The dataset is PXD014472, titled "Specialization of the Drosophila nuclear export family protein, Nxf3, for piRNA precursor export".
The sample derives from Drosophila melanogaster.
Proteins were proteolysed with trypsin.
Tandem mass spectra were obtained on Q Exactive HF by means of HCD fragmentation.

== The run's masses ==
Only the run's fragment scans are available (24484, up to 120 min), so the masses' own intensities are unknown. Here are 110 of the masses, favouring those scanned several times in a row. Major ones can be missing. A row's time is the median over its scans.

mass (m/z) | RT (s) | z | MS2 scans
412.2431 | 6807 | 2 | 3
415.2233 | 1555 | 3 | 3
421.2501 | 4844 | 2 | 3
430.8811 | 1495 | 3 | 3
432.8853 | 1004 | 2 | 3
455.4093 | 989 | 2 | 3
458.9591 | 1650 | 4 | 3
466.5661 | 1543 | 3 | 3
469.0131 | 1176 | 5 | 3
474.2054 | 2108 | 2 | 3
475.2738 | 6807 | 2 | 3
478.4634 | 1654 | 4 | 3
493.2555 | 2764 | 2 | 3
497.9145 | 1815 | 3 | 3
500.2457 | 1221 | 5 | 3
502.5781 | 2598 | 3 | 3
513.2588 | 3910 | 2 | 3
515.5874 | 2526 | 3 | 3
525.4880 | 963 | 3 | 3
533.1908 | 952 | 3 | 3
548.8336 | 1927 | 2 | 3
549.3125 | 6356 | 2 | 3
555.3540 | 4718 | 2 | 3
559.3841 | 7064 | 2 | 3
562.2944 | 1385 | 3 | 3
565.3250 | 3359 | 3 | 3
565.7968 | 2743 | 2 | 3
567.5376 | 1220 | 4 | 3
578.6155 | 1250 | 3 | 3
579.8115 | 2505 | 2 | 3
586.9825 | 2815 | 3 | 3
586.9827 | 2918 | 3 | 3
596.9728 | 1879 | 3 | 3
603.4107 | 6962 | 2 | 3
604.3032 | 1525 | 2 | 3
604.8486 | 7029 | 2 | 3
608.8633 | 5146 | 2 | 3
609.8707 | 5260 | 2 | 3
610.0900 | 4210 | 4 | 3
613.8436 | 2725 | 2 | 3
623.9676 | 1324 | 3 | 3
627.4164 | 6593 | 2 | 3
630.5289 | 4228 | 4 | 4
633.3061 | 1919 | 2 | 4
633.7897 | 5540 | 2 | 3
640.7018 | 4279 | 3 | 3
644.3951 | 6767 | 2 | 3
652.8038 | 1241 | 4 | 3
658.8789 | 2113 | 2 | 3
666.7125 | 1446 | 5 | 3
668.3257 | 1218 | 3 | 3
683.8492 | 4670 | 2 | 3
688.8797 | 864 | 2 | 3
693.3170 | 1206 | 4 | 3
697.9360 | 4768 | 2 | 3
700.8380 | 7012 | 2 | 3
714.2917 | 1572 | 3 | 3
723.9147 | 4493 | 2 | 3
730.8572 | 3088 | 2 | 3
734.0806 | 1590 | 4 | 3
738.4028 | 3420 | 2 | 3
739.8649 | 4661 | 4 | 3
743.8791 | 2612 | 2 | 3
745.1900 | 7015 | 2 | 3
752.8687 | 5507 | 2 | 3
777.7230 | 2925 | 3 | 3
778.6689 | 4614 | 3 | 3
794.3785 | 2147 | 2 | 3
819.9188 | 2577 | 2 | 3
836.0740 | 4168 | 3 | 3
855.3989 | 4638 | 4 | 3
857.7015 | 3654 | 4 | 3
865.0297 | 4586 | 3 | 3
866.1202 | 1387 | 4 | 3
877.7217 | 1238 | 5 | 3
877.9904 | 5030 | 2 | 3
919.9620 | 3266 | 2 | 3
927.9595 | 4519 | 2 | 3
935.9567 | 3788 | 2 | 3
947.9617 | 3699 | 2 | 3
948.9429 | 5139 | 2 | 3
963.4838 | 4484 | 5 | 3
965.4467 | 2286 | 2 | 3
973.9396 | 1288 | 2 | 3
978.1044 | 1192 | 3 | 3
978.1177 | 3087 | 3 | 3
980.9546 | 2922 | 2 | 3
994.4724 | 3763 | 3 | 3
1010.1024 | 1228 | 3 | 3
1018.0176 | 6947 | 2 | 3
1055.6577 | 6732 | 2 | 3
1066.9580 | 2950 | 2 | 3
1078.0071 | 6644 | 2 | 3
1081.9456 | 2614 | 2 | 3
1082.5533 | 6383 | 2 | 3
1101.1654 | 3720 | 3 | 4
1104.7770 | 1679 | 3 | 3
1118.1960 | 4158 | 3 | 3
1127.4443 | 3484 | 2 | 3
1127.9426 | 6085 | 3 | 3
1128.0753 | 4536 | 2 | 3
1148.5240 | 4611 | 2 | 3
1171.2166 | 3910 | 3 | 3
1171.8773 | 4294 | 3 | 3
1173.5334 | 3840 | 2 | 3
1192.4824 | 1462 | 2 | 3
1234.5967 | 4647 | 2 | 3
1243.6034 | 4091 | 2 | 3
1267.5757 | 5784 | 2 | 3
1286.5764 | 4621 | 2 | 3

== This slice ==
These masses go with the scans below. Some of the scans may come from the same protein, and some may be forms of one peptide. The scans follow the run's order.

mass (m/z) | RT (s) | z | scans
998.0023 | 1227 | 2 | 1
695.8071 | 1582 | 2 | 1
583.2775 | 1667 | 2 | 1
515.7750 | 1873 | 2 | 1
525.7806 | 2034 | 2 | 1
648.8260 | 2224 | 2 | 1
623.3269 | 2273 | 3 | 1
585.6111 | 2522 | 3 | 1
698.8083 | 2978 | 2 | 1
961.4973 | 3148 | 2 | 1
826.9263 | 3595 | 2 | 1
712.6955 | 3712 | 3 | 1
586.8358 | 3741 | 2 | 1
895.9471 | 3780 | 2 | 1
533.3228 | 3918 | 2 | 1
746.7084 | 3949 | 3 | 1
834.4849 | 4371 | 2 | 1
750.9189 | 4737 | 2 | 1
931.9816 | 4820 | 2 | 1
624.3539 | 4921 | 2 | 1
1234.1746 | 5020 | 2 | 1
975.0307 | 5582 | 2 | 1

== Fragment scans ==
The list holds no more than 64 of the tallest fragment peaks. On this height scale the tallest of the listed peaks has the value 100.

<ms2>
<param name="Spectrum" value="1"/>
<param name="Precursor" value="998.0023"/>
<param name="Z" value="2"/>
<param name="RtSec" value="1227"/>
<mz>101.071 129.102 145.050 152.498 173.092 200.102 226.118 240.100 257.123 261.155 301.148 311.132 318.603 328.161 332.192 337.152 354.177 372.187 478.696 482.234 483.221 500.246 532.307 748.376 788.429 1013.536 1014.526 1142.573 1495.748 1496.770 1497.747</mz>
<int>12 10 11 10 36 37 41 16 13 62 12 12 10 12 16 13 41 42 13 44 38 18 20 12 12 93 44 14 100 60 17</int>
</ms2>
Ranked matches:
* ATAQQPQQEPQQQSLAGGK [high, 99%]
From: Autophagy-related protein 9 (Atg9, A0A0B4KF86)
Labelled peaks: imm(Q) at 101.071, y_1-H2O at 129.102, b_2 at 173.092, internal-AQ at 200.102, b_3-H2O at 226.118, internal-QQ at 257.123, y_3 at 261.155, internal-TAQ at 301.148, internal-AQQ at 328.161, y_4 at 332.192, b_4-H2O at 354.177, b_4 at 372.187, b_5-H2O at 482.234, b_5-NH3 at 483.221, b_5 at 500.246, y_6 at 532.307, y_14++ at 748.376, y_8 at 788.429, y_10 at 1013.536, y_11 at 1142.573, y_14 at 1495.748

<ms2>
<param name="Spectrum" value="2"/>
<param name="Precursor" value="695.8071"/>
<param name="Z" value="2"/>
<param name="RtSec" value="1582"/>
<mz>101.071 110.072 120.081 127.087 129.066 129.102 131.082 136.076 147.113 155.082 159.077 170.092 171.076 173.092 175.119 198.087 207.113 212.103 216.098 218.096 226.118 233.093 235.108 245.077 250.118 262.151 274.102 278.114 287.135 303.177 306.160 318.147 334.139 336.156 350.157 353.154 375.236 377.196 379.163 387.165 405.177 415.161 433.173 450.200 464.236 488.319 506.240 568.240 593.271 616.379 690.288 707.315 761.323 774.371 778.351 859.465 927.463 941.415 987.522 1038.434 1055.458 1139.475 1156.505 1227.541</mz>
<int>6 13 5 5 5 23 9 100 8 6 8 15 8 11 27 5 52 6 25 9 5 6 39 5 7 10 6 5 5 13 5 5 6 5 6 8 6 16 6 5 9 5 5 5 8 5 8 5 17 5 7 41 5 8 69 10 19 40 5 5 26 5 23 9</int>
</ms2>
Ranked matches:
* YATNYANSEAMR [high, 99%]
From: Trans-1,2-dihydrobenzene-1,2-diol dehydrogenase (Dmel\CG3609, Q9VQB4)
Labelled peaks: imm(Y) at 136.076, internal-AT-H2O at 155.082, internal-AT at 173.092, y_1 at 175.119, internal-TN-H2O at 198.087, a_2 at 207.113, internal-TN at 216.098, b_2 at 235.108, internal-NY-CO at 250.118, internal-NY at 278.114, internal-ATN at 287.135, y_2 at 306.160, b_3-H2O at 318.147, b_3 at 336.156, y_3 at 377.196, internal-TNY at 379.163, b_4-NH3 at 433.173, b_4 at 450.200, y_4 at 506.240, y_5 at 593.271, y_6-NH3 at 690.288, y_6 at 707.315, y_7-NH3 at 761.323, y_7 at 778.351, y_8 at 941.415, y_9-NH3 at 1038.434, y_9 at 1055.458, y_10-NH3 at 1139.475, y_10 at 1156.505, y_11 at 1227.541

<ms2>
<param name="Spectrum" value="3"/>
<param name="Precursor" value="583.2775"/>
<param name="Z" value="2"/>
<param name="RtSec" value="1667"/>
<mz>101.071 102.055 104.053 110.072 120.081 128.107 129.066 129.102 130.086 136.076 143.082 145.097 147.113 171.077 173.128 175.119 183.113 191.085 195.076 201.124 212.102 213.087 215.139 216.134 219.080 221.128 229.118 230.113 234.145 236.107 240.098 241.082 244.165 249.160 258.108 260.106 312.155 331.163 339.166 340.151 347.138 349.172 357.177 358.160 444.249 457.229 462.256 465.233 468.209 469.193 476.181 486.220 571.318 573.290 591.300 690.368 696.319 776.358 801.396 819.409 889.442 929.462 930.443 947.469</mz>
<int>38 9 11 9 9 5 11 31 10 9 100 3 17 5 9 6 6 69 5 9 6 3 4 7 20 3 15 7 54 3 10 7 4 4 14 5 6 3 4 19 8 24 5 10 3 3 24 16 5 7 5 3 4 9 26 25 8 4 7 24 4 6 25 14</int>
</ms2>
Ranked matches:
* SMQEVELDSK [high, 99%]
From: Guanine nucleotide-binding protein-like 3 homolog (Ns1, Q8MT06)
Labelled peaks: imm(Q) at 101.071, imm(E) at 102.055, imm(M) at 104.053, y_1-H2O at 129.102, y_1-NH3 at 130.086, y_1 at 147.113, a_2 at 191.085, internal-EV-CO at 201.124, y_2-H2O at 216.134, b_2 at 219.080, internal-EV at 229.118, internal-QE-CO at 230.113, y_2 at 234.145, internal-QE-H2O at 240.098, internal-QE at 258.108, internal-MQ at 260.106, y_3-H2O at 331.163, internal-QEV-H2O at 339.166, internal-EVE-H2O at 340.151, b_3 at 347.138, y_3 at 349.172, internal-QEV at 357.177, internal-EVE at 358.160, y_4-H2O at 444.249, internal-VELD at 457.229, y_4 at 462.256, y_8-H2O++ at 465.233, b_4 at 476.181, internal-QEVE at 486.220, y_5-H2O at 573.290, y_5 at 591.300, y_6 at 690.368, y_7-H2O at 801.396, y_7 at 819.409, y_8-H2O at 929.462, y_8-NH3 at 930.443, y_8 at 947.469

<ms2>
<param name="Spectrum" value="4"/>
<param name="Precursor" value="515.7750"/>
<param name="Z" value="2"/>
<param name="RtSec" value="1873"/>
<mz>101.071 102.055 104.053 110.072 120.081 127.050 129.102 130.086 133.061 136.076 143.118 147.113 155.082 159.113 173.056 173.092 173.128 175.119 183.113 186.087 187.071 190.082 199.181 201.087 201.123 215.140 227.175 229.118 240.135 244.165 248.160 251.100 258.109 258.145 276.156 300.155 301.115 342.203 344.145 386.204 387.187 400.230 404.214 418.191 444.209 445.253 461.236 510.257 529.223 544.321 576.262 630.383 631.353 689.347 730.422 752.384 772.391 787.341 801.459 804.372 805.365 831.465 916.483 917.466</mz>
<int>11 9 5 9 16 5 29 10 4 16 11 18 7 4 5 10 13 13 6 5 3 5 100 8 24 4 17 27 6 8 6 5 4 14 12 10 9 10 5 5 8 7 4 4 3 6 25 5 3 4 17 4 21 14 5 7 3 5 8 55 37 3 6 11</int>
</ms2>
Ranked matches:
* LIDIDGQEK [high, 99%]
From: Trans-1,2-dihydrobenzene-1,2-diol dehydrogenase (Dmel\CG3609, Q9VQB4)
Labelled peaks: imm(Q) at 101.071, imm(E) at 102.055, y_1-H2O at 129.102, y_1-NH3 at 130.086, y_1 at 147.113, internal-DG at 173.056, internal-GQ at 186.087, a_2 at 199.181, b_2 at 227.175, internal-QE at 258.109, y_2-H2O at 258.145, y_2 at 276.156, internal-DGQ at 301.115, b_3 at 342.203, internal-DID at 344.145, y_3-H2O at 386.204, y_3-NH3 at 387.187, y_3 at 404.214, y_4-NH3 at 444.209, y_4 at 461.236, y_5 at 576.262, y_6 at 689.347, y_7-NH3 at 787.341, y_7 at 804.372, y_8 at 917.466
Likely also present: IDAVSVGNVR, 2+, precursor 515.29. Ions: y_1 at 175.119, b_2 at 229.118, b_3 at 300.155, y_4 at 445.253, y_5 at 544.321, y_6 at 631.353, y_7 at 730.422, y_8 at 801.459, y_9 at 916.483

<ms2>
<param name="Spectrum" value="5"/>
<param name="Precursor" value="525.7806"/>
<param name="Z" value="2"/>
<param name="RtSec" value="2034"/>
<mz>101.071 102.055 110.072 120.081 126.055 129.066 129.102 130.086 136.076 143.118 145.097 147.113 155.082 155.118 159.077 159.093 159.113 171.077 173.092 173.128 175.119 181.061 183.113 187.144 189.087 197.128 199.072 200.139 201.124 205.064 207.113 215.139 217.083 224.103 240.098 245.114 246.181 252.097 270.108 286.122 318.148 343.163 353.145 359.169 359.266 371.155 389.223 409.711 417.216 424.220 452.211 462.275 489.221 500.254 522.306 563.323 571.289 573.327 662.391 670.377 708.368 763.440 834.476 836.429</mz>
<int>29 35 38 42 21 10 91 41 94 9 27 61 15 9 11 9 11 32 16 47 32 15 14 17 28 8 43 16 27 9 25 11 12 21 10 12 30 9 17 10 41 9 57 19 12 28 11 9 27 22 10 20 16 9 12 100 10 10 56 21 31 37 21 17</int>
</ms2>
Ranked matches:
* LTQGESFLR [fairly high, 90%]
From: Protein KRI1 homolog (CG5645, Q9VTU0)
Labelled peaks: imm(Q) at 101.071, imm(E) at 102.055, imm(F) at 120.081, y_1 at 175.119, a_2 at 187.144, b_2-H2O at 197.128, b_2 at 215.139, y_7-H2O++ at 409.711, y_4 at 522.306, y_6 at 708.368, y_7 at 836.429

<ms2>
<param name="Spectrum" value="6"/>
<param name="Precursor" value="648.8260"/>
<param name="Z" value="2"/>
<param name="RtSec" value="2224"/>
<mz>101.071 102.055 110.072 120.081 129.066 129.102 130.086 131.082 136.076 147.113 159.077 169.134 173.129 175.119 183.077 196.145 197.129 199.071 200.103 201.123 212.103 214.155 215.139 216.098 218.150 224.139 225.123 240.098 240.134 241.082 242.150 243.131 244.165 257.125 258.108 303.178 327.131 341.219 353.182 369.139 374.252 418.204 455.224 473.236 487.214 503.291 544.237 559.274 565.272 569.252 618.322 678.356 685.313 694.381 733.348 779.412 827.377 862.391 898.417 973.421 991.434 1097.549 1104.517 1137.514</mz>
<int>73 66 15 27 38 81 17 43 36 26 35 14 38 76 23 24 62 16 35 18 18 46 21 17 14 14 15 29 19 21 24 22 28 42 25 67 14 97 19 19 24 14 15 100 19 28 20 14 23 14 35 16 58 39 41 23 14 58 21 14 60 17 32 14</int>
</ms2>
Ranked matches:
* AQGLEIPDPNDK [fairly high, 90%]
From: Eukaryotic translation initiation factor 5B (eIF5B, Q9NJH7)
Labelled peaks: imm(Q) at 101.071, imm(E) at 102.055, y_1-H2O at 129.102, y_1-NH3 at 130.086, y_1 at 147.113, b_2-NH3 at 183.077, b_2 at 200.103, b_3-NH3 at 240.098, b_3 at 257.125, b_4-NH3 at 353.182, y_4-H2O at 455.224, y_4 at 473.236, y_6 at 685.313, y_10 at 1097.549

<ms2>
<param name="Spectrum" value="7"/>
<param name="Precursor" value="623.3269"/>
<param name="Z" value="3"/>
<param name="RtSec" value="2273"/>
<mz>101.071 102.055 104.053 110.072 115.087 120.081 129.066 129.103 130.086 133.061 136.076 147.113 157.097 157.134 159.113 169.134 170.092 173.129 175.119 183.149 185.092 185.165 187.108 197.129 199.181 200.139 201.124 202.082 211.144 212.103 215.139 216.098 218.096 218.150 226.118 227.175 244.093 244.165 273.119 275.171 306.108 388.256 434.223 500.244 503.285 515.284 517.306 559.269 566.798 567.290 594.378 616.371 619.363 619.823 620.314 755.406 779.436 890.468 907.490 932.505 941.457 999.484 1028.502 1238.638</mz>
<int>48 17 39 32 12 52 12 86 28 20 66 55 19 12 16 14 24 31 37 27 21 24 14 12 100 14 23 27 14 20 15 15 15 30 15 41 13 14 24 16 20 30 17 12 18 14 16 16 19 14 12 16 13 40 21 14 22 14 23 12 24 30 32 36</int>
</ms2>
Ranked matches:
* IIMSGGAPLSADTHEQIK [fairly high, 90%]
From: long-chain-fatty-acid--CoA ligase (Acsl, A0A0B4KFE4)
Labelled peaks: imm(Q) at 101.071, imm(E) at 102.055, imm(M) at 104.053, imm(H) at 110.072, y_1-H2O at 129.103, y_1-NH3 at 130.086, y_1 at 147.113, a_2 at 199.181, internal-SGG at 202.082, internal-GAP at 226.118, b_2 at 227.175, internal-SGGA at 273.119, y_3 at 388.256, y_11++ at 619.823, y_6 at 755.406, y_9 at 1028.502, y_11 at 1238.638

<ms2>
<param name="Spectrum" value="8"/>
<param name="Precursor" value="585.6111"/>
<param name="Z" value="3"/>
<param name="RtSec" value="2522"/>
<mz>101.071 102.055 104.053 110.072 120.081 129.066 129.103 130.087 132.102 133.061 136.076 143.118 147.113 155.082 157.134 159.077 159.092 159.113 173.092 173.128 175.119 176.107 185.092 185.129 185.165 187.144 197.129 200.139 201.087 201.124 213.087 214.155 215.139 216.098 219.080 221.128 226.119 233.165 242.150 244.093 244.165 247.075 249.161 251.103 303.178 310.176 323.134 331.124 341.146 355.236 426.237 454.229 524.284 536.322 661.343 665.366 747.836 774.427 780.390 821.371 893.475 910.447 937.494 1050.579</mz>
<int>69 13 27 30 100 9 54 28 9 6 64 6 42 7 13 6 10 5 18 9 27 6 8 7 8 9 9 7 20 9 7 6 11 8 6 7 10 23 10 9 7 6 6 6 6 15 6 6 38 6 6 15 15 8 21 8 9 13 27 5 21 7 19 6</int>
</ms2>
Ranked matches:
* MDQDSGAIYLHSVYR [high, 99%]
From: AT18312p (CG10407-RA, C1C588)
Labelled peaks: imm(Q) at 101.071, imm(M) at 104.053, imm(H) at 110.072, imm(Y) at 136.076, y_1 at 175.119, internal-SGA at 216.098, a_2 at 219.080, internal-GAI at 242.150, b_2 at 247.075, internal-QDS at 331.124, y_4 at 524.284, y_5 at 661.343, y_6 at 774.427, y_7 at 937.494, y_8 at 1050.579

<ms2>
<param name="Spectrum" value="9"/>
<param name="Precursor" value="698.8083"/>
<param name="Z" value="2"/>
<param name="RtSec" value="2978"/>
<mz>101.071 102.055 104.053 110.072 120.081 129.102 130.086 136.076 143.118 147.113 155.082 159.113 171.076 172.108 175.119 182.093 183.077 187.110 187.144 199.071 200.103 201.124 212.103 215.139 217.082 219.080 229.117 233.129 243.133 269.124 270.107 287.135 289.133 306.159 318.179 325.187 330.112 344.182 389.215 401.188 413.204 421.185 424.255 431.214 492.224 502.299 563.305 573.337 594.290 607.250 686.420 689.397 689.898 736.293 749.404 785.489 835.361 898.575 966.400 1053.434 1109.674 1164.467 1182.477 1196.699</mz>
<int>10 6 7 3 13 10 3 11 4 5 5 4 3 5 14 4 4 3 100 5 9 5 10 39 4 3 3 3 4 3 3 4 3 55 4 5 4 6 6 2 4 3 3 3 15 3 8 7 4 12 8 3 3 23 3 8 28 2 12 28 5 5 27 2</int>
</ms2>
Ranked matches:
* TLESMVEDADMR [high, 99%]
From: Guanine nucleotide-binding protein-like 3 homolog (Ns1, Q8MT06)
Labelled peaks: imm(E) at 102.055, imm(M) at 104.053, y_1 at 175.119, a_2 at 187.144, internal-ES-H2O at 199.071, internal-VE-CO at 201.124, b_2 at 215.139, internal-ES at 217.082, internal-SM at 219.080, internal-VE at 229.117, internal-LE at 243.133, y_2-NH3 at 289.133, y_2 at 306.159, b_3 at 344.182, b_4-H2O at 413.204, y_3 at 421.185, b_4 at 431.214, y_4 at 492.224, y_5 at 607.250, y_6 at 736.293, y_7 at 835.361, y_8 at 966.400, y_9 at 1053.434, y_10-H2O at 1164.467, y_10 at 1182.477
Likely also present: QASPNIVIALAGNK, 2+, precursor 698.40. Ions: y_1 at 147.113, b_2 at 200.103, b_3 at 287.135, y_3 at 318.179, y_4 at 389.215, y_5 at 502.299, y_6 at 573.337, y_7 at 686.420, y_8 at 785.489, y_9 at 898.575, y_11 at 1109.674, y_12 at 1196.699

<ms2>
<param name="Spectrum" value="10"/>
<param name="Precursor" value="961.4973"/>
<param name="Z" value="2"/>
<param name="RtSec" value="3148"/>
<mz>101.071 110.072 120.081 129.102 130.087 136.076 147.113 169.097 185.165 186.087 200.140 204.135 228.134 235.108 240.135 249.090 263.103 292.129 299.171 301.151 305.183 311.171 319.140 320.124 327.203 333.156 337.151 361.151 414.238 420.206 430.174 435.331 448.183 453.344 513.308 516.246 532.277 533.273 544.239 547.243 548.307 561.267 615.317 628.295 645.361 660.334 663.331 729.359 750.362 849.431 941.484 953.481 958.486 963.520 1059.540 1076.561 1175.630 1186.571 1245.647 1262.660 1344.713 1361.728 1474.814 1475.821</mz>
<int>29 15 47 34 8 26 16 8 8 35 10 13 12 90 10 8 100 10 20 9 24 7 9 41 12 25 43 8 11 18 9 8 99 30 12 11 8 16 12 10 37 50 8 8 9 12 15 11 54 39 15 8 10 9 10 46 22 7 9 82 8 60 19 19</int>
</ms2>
Ranked matches:
* DFGQIVSVNIVSDKDTGK [high, 99%]
From: Heterogeneous nuclear ribonucleoprotein 87F (Hrb87F, P48810)
Labelled peaks: imm(Q) at 101.071, imm(F) at 120.081, y_1-H2O at 129.102, y_1-NH3 at 130.087, y_1 at 147.113, internal-GQ at 186.087, internal-NI-CO at 200.140, y_2 at 204.135, internal-NI at 228.134, a_2 at 235.108, b_2 at 263.103, a_3 at 292.129, internal-GQI at 299.171, internal-SVN at 301.151, y_3 at 305.183, b_3 at 320.124, internal-VNI at 327.203, internal-FGQ at 333.156, y_4 at 420.206, b_4-H2O at 430.174, b_4 at 448.183, a_5 at 533.273, b_5-NH3 at 544.239, y_5 at 548.307, b_5 at 561.267, b_6 at 660.334, y_6 at 663.331, b_7-H2O at 729.359, y_7 at 750.362, y_8 at 849.431, y_10-NH3 at 1059.540, y_10 at 1076.561, y_11 at 1175.630, y_12 at 1262.660, y_13-NH3 at 1344.713, y_13 at 1361.728, y_14 at 1474.814, y_14 isotope at 1475.821

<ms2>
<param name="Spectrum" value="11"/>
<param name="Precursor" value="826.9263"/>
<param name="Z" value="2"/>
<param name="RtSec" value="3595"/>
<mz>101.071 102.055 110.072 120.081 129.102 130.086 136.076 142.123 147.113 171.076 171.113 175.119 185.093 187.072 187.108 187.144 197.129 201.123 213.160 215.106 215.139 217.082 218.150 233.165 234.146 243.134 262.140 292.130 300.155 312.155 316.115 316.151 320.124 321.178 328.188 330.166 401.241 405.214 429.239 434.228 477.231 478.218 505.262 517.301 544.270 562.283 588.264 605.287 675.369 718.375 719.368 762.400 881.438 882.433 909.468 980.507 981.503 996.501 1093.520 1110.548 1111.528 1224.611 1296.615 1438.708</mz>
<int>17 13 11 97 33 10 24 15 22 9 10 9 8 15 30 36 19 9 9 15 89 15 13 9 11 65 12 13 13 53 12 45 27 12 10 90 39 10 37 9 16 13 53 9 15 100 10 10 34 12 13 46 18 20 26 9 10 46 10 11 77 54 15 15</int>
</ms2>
Ranked matches:
* ITDVLDSFSLGPSSSK [high, 99%]
From: Guanine nucleotide-binding protein-like 3 homolog (Ns1, Q8MT06)
Labelled peaks: imm(F) at 120.081, y_1-H2O at 129.102, y_1-NH3 at 130.086, y_1 at 147.113, internal-LG at 171.113, internal-PS at 185.093, a_2 at 187.144, b_2-H2O at 197.129, internal-SL at 201.123, internal-VL at 213.160, b_2 at 215.139, internal-TD at 217.082, y_2 at 234.146, b_3-H2O at 312.155, internal-TDV at 316.151, y_3 at 321.178, internal-DVL at 328.188, b_3 at 330.166, a_4 at 401.241, internal-FSLG at 405.214, b_4 at 429.239, y_5 at 505.262, y_6-H2O at 544.270, y_6 at 562.283, y_7 at 675.369, y_8 at 762.400, y_9 at 909.468, y_10 at 996.501, y_11-H2O at 1093.520, y_11 at 1111.528, y_12 at 1224.611, y_14 at 1438.708

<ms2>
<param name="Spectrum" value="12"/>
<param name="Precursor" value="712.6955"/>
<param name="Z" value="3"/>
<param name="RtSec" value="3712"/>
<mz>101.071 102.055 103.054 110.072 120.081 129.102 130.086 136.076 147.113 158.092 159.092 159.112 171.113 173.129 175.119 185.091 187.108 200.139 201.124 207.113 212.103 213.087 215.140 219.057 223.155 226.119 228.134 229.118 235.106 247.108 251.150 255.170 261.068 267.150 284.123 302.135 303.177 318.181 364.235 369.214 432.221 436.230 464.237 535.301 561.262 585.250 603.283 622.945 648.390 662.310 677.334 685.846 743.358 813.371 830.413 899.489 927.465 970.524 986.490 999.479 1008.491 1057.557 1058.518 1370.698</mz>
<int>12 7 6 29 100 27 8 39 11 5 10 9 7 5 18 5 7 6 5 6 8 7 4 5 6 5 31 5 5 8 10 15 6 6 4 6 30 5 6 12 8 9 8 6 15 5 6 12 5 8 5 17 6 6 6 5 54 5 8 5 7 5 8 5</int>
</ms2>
Ranked matches:
* IGFFSVDPDTSANHLVFNR [fairly high, 90%]
From: Probable glutamine--tRNA ligase (GlnRS, Q9Y105)
Labelled peaks: imm(H) at 110.072, imm(F) at 120.081, y_1-NH3 at 158.092, b_2 at 171.113, y_1 at 175.119, internal-SVD-H2O at 284.123, internal-SVD at 302.135, b_3 at 318.181, y_3 at 436.230, y_4 at 535.301, y_5 at 648.390, y_12-NH3++ at 677.334, y_12++ at 685.846, y_13++ at 743.358, y_7 at 899.489, y_8 at 970.524, y_9 at 1057.557, y_12 at 1370.698

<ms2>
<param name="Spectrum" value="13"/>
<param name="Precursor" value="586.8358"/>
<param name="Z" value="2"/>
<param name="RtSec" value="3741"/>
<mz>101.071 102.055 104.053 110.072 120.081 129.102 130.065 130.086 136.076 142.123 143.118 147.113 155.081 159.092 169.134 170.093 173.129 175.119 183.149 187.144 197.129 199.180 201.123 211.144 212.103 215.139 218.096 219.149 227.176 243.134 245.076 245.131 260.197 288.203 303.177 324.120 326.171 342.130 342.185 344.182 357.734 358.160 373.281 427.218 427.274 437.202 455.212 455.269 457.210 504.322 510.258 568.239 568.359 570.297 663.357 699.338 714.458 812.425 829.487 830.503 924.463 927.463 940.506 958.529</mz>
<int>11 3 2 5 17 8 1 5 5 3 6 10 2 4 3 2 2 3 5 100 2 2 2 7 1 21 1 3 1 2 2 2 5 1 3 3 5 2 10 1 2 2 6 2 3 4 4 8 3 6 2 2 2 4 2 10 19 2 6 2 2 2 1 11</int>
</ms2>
Ranked matches:
* TLEDPLMLIK [high, 99%]
From: Cwc25 (Cwc25, Q9VQF5)
Labelled peaks: imm(E) at 102.055, imm(M) at 104.053, y_1-H2O at 129.102, y_1-NH3 at 130.086, y_1 at 147.113, internal-PL-CO at 183.149, a_2 at 187.144, b_2-H2O at 197.129, internal-LI-CO at 199.180, internal-PL at 211.144, b_2 at 215.139, internal-LI at 227.176, internal-LE at 243.134, internal-ED at 245.076, internal-LM at 245.131, y_2 at 260.197, internal-EDP-H2O at 324.120, b_3-H2O at 326.171, internal-EDP at 342.130, internal-PLM at 342.185, b_3 at 344.182, y_6++ at 357.734, internal-LED at 358.160, y_3 at 373.281, internal-LEDP at 455.212, internal-PLML at 455.269, internal-DPLM at 457.210, y_4 at 504.322, y_6 at 714.458, y_7 at 829.487, y_8 at 958.529

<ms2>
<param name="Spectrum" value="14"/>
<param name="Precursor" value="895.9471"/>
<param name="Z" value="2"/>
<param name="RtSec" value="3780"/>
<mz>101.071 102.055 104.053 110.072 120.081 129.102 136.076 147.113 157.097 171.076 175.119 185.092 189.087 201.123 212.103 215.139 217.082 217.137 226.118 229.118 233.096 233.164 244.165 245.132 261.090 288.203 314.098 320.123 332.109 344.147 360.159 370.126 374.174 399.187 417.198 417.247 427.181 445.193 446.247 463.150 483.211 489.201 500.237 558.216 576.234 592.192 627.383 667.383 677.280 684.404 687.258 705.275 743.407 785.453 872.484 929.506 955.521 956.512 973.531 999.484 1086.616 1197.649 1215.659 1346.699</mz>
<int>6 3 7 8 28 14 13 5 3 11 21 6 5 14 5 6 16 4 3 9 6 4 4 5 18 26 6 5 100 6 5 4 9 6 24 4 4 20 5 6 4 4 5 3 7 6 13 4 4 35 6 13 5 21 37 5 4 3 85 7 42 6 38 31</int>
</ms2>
Ranked matches:
* TDDIMEITSTGPLEIR [high, 99%]
From: Guanine nucleotide-binding protein-like 3 homolog (Ns1, Q8MT06)
Labelled peaks: imm(E) at 102.055, imm(M) at 104.053, y_1 at 175.119, a_2 at 189.087, internal-DI-CO at 201.123, internal-IT at 215.139, b_2 at 217.082, internal-IM-CO at 217.137, internal-DI at 229.118, internal-ME-CO at 233.096, internal-IM at 245.132, internal-ME at 261.090, y_2 at 288.203, b_3-H2O at 314.098, b_3 at 332.109, internal-DDI at 344.147, internal-DIM at 360.159, internal-IME at 374.174, a_4 at 417.198, y_3 at 417.247, b_4-H2O at 427.181, b_4 at 445.193, internal-DIME at 489.201, b_5 at 576.234, y_5 at 627.383, y_6-NH3 at 667.383, a_6 at 677.280, y_6 at 684.404, b_6 at 705.275, y_7 at 785.453, y_8 at 872.484, y_9-H2O at 955.521, y_9-NH3 at 956.512, y_9 at 973.531, y_10 at 1086.616, y_11-H2O at 1197.649, y_11 at 1215.659, y_12 at 1346.699

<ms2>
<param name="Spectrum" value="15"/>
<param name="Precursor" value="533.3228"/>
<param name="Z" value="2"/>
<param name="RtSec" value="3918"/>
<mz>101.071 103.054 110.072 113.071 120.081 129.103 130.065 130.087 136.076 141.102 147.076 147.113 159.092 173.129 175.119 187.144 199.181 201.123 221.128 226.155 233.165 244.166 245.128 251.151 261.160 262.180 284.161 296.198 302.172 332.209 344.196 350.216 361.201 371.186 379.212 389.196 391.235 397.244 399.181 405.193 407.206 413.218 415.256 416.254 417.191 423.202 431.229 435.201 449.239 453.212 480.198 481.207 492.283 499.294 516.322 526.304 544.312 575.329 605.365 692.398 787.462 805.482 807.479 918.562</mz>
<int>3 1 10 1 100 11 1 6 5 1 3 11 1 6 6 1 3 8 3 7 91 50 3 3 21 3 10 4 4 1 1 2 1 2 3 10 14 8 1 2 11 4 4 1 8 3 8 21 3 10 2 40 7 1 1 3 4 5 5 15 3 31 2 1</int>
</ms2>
Ranked matches:
* FILSLTFPK [high, 99%]
From: AT18312p (CG10407-RA, C1C588)
Labelled peaks: imm(F) at 120.081, y_1-H2O at 129.103, y_1-NH3 at 130.087, y_1 at 147.113, internal-LS-CO at 173.129, internal-LS at 201.123, y_2-H2O at 226.155, a_2 at 233.165, y_2 at 244.166, internal-FP at 245.128, b_2 at 261.160, internal-SLT-H2O at 284.161, internal-SLT at 302.172, y_3 at 391.235, internal-LSLT at 415.256, internal-SLTF at 449.239, y_4 at 492.283, y_5 at 605.365, y_6 at 692.398, y_7 at 805.482, y_8 at 918.562

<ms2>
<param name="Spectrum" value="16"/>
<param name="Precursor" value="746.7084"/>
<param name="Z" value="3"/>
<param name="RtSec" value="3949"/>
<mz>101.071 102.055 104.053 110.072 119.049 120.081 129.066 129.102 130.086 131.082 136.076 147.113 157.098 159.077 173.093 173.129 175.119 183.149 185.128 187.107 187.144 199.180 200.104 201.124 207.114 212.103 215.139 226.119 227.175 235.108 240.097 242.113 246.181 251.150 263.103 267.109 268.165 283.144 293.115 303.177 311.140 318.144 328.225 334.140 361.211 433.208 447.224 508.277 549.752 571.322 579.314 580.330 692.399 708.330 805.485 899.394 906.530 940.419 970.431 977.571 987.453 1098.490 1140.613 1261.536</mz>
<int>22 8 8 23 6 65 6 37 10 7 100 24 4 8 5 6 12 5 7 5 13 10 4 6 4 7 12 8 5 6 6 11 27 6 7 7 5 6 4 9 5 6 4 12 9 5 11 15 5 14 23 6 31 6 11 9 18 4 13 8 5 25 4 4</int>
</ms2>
Ranked matches:
* ASTMLEHEAQYATILAFDVK [high, 99%]
From: Eukaryotic translation initiation factor 5B (eIF5B, Q9NJH7)
Labelled peaks: imm(Q) at 101.071, imm(E) at 102.055, imm(M) at 104.053, imm(H) at 110.072, imm(F) at 120.081, y_1-H2O at 129.102, y_1-NH3 at 130.086, a_2 at 131.082, imm(Y) at 136.076, y_1 at 147.113, b_2 at 159.077, internal-AT at 173.093, internal-LA at 185.128, internal-TI-CO at 187.144, internal-IL-CO at 199.180, internal-AQ at 200.104, internal-YA-CO at 207.114, internal-TI at 215.139, internal-IL at 227.175, internal-YA at 235.108, b_3-H2O at 242.113, y_2 at 246.181, internal-FD at 263.103, internal-EH at 267.109, internal-TIL at 328.225, internal-AFD at 334.140, y_3 at 361.211, internal-AFDV at 433.208, internal-LAFD at 447.224, y_4 at 508.277, b_10++ at 549.752, y_5 at 579.314, y_6 at 692.399, y_7 at 805.485, b_8 at 899.394, y_8 at 906.530, b_9 at 970.431, y_9 at 977.571, b_10 at 1098.490

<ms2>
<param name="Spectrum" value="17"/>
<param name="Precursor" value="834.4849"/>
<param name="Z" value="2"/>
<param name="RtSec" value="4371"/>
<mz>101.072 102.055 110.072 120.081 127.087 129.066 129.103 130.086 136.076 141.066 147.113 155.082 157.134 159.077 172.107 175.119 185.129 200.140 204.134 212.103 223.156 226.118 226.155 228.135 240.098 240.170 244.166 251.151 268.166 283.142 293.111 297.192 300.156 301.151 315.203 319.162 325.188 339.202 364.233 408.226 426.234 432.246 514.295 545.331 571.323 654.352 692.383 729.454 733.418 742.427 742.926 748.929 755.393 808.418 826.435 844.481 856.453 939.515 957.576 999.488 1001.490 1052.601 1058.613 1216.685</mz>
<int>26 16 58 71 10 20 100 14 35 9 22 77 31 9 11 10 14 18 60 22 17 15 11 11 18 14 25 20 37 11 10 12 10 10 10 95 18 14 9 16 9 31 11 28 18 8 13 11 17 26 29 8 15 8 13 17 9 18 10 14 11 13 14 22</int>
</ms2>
Ranked matches:
* ALPGLGTTIDAILIN[Deamidated]GK [high, 99%]
From: Eukaryotic translation initiation factor 5B (eIF5B, Q9NJH7)
Labelled peaks: y_1-H2O at 129.103, y_1-NH3 at 130.086, y_1 at 147.113, a_2 at 157.134, b_2 at 185.129, y_2 at 204.134, internal-GLG at 228.135, internal-LPG at 268.166, internal-IDA at 300.156, y_3-H2O at 301.151, y_3 at 319.162, internal-PGLG at 325.188, b_4 at 339.202, internal-PGLGT at 426.234, y_4 at 432.246, y_5 at 545.331, y_11-H2O++ at 571.323, y_7 at 729.454, y_15-H2O++ at 733.418, y_15++ at 742.427, y_15++ isotope at 742.926, y_8 at 844.481, b_10 at 939.515, y_10 at 1058.613, y_12 at 1216.685

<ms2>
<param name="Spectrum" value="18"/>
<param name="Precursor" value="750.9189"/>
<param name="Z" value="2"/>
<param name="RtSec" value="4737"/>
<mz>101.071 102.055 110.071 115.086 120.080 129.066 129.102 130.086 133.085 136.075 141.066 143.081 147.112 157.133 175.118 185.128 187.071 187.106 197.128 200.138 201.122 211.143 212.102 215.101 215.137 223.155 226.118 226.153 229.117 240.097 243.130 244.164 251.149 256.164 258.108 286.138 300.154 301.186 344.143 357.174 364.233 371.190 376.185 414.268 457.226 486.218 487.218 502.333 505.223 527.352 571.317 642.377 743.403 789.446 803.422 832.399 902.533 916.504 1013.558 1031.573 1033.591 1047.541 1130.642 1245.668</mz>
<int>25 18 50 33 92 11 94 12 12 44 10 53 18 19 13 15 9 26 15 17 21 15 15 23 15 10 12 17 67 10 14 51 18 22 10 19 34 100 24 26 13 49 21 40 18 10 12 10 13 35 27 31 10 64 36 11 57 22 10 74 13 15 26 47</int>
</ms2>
Ranked matches:
* AAIDVEIFDLLGPK [high, 99%]
From: Probable glutamine--tRNA ligase (GlnRS, Q9Y105)
Labelled peaks: imm(E) at 102.055, a_2 at 115.086, imm(F) at 120.080, y_1-H2O at 129.102, y_1-NH3 at 130.086, b_2 at 143.081, y_1 at 147.112, internal-AI-CO at 157.133, internal-AI at 185.128, internal-DV-CO at 187.106, internal-ID-CO at 201.122, internal-DV at 215.101, internal-EI-CO at 215.137, y_2-H2O at 226.153, internal-ID at 229.117, internal-EI at 243.130, y_2 at 244.164, b_3 at 256.164, internal-AID at 300.154, y_3 at 301.186, internal-DVE at 344.143, b_4 at 371.190, internal-IFD at 376.185, y_4 at 414.268, internal-IDVE at 457.226, internal-EIFD at 505.223, y_5 at 527.352, y_6 at 642.377, y_7 at 789.446, y_8 at 902.533, y_9-H2O at 1013.558, y_9 at 1031.573, y_10 at 1130.642, y_11 at 1245.668

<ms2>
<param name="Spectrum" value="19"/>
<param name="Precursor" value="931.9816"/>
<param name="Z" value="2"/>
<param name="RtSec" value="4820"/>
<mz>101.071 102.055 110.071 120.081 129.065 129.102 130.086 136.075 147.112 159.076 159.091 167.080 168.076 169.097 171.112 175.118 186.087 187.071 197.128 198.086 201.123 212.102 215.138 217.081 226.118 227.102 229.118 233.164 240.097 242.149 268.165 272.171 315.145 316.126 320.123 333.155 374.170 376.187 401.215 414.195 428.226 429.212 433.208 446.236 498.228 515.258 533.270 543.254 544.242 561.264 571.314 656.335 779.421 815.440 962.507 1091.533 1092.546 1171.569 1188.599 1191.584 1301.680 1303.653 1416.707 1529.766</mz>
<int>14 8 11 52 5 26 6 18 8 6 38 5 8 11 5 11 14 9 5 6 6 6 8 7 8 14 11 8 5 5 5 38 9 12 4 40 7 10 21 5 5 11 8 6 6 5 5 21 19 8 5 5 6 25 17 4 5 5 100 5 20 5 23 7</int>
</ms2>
Ranked matches: unidentified

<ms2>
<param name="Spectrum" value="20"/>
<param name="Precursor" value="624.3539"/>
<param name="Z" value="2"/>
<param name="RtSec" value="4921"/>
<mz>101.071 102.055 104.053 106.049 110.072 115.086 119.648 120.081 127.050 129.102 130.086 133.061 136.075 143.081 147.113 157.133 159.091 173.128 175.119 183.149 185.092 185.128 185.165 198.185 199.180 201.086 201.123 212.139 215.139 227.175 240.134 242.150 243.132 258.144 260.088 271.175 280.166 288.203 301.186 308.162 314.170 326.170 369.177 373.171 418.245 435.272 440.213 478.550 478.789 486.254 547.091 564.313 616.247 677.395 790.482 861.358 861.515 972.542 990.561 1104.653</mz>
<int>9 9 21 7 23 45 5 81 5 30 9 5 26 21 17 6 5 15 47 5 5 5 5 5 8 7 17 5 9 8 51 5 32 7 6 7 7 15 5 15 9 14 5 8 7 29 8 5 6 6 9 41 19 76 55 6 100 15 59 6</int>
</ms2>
Ranked matches:
* GSLEALLEFLR [high, 99%]
From: Eukaryotic translation initiation factor 5B (eIF5B, Q9NJH7)
Labelled peaks: imm(E) at 102.055, imm(F) at 120.081, b_2-H2O at 127.050, internal-AL-CO at 157.133, internal-SL-CO at 173.128, y_1 at 175.119, internal-AL at 185.128, internal-LL-CO at 199.180, internal-EA at 201.086, internal-SL at 201.123, internal-LE-CO at 215.139, internal-LL at 227.175, b_3-H2O at 240.134, internal-LE at 243.132, b_3 at 258.144, y_2-NH3 at 271.175, y_2 at 288.203, internal-LEA at 314.170, b_4-H2O at 369.177, y_3-NH3 at 418.245, y_3 at 435.272, b_5-H2O at 440.213, y_4 at 564.313, y_5 at 677.395, y_6 at 790.482, y_7 at 861.515, y_8-H2O at 972.542, y_8 at 990.561

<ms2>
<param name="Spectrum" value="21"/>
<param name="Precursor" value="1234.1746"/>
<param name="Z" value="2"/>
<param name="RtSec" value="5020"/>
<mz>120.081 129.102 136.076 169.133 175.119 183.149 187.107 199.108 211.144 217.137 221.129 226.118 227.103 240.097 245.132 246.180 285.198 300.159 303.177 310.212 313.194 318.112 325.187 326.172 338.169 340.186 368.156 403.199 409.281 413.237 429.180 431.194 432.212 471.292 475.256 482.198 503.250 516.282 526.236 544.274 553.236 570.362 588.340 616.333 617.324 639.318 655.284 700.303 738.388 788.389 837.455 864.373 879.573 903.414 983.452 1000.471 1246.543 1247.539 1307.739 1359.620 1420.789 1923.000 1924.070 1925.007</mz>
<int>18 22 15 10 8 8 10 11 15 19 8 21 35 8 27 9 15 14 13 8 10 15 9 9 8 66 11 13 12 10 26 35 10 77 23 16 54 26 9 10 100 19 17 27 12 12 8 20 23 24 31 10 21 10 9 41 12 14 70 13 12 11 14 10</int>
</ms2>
Ranked matches:
* LMEGIPELYIPAMEPLVVPQVK picked at isotope +1 [fairly high, 90%]
From: AT18312p (CG10407-RA, C1C588)
Labelled peaks: y_1-H2O at 129.102, imm(Y) at 136.076, a_2 at 217.137, b_2 at 245.132, y_2 at 246.180, internal-PLV at 310.212, internal-MEG at 318.112, internal-VPQ at 325.187, internal-IPE at 340.186, a_4 at 403.199, internal-PLVV at 409.281, internal-PAME at 429.180, b_4 at 431.194, y_4 at 471.292, internal-PELY at 503.250, a_5 at 516.282, internal-PAMEP at 526.236, b_5 at 544.274, y_5 at 570.362, internal-PELYI at 616.333, internal-PAMEPL at 639.318, y_8 at 879.573, y_12 at 1307.739

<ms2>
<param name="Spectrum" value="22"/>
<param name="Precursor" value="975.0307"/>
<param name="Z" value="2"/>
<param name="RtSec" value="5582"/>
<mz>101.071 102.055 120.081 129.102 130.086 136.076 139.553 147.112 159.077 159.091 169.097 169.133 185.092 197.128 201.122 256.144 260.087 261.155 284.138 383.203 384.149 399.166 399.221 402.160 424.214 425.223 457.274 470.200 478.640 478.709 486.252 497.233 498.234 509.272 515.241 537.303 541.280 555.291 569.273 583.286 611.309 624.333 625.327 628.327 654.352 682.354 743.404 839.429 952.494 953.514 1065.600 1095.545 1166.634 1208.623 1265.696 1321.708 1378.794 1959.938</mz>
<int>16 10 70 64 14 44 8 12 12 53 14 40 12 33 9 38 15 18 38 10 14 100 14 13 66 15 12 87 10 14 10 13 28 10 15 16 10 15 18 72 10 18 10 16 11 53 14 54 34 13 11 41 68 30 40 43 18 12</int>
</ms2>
Ranked matches: not identified

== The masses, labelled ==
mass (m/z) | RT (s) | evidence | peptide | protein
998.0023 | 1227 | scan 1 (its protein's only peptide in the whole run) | ATAQQPQQEPQQQSLAGGK | Atg9 (rests on one peptide)
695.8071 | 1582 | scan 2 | YATNYANSEAMR | Trans-1,2-dihydrobenzene-1,2-diol dehydrogenase (Q9VQB4)
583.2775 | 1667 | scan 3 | SMQEVELDSK | Ns1
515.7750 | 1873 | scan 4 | LIDIDGQEK | Trans-1,2-dihydrobenzene-1,2-diol dehydrogenase (Q9VQB4)
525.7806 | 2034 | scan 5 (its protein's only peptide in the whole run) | LTQGESFLR | CG5645 (rests on one peptide)
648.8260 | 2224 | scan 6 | AQGLEIPDPNDK | eIF5B
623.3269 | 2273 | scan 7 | IIMSGGAPLSADTHEQIK | Acsl
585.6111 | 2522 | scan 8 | MDQDSGAIYLHSVYR | AT18312p (C1C588)
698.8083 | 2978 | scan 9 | TLESMVEDADMR | Ns1
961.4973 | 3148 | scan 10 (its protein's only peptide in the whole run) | DFGQIVSVNIVSDKDTGK | Hrb87F (rests on one peptide)
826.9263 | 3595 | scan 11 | ITDVLDSFSLGPSSSK | Ns1
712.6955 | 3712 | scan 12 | IGFFSVDPDTSANHLVFNR | GlnRS
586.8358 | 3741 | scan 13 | TLEDPLMLIK | Cwc25
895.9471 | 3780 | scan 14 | TDDIMEITSTGPLEIR | Ns1
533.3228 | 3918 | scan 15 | FILSLTFPK | AT18312p (C1C588)
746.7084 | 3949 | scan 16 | ASTMLEHEAQYATILAFDVK | eIF5B
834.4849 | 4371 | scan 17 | ALPGLGTTIDAILIN[Deamidated]GK | eIF5B
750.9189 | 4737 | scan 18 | AAIDVEIFDLLGPK | GlnRS
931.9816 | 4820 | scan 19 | unlabelled | -
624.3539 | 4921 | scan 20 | GSLEALLEFLR | eIF5B
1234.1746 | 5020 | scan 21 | LMEGIPELYIPAMEPLVVPQVK picked at isotope +1 | AT18312p (C1C588)
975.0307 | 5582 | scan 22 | unlabelled | -

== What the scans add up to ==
- Scans 2 and 4: 2 peptides of Trans-1,2-dihydrobenzene-1,2-diol dehydrogenase (Dmel\CG3609, Q9VQB4). These scans cover residues 259-267 and 276-287 of its 335 residues.
- Scans 3, 9, 11 and 14: 4 peptides of Guanine nucleotide-binding protein-like 3 homolog (Ns1, Q8MT06). These scans cover residues 96-107, 304-313, 462-477 and 553-568 of its 581 residues.
- Scans 6, 16, 17 and 20: 4 peptides of Eukaryotic translation initiation factor 5B (eIF5B, Q9NJH7). These scans cover residues 391-402, 789-805, 913-923 and 945-964 of its 1144 residues.
- Scans 8, 15 and 21: 3 peptides of AT18312p (CG10407-RA, C1C588). These scans cover residues 88-124 and 148-156 of its 284 residues.
- Scans 12 and 18: 2 peptides of Probable glutamine--tRNA ligase (GlnRS, Q9Y105). These scans cover residues 170-183 and 749-767 of its 778 residues.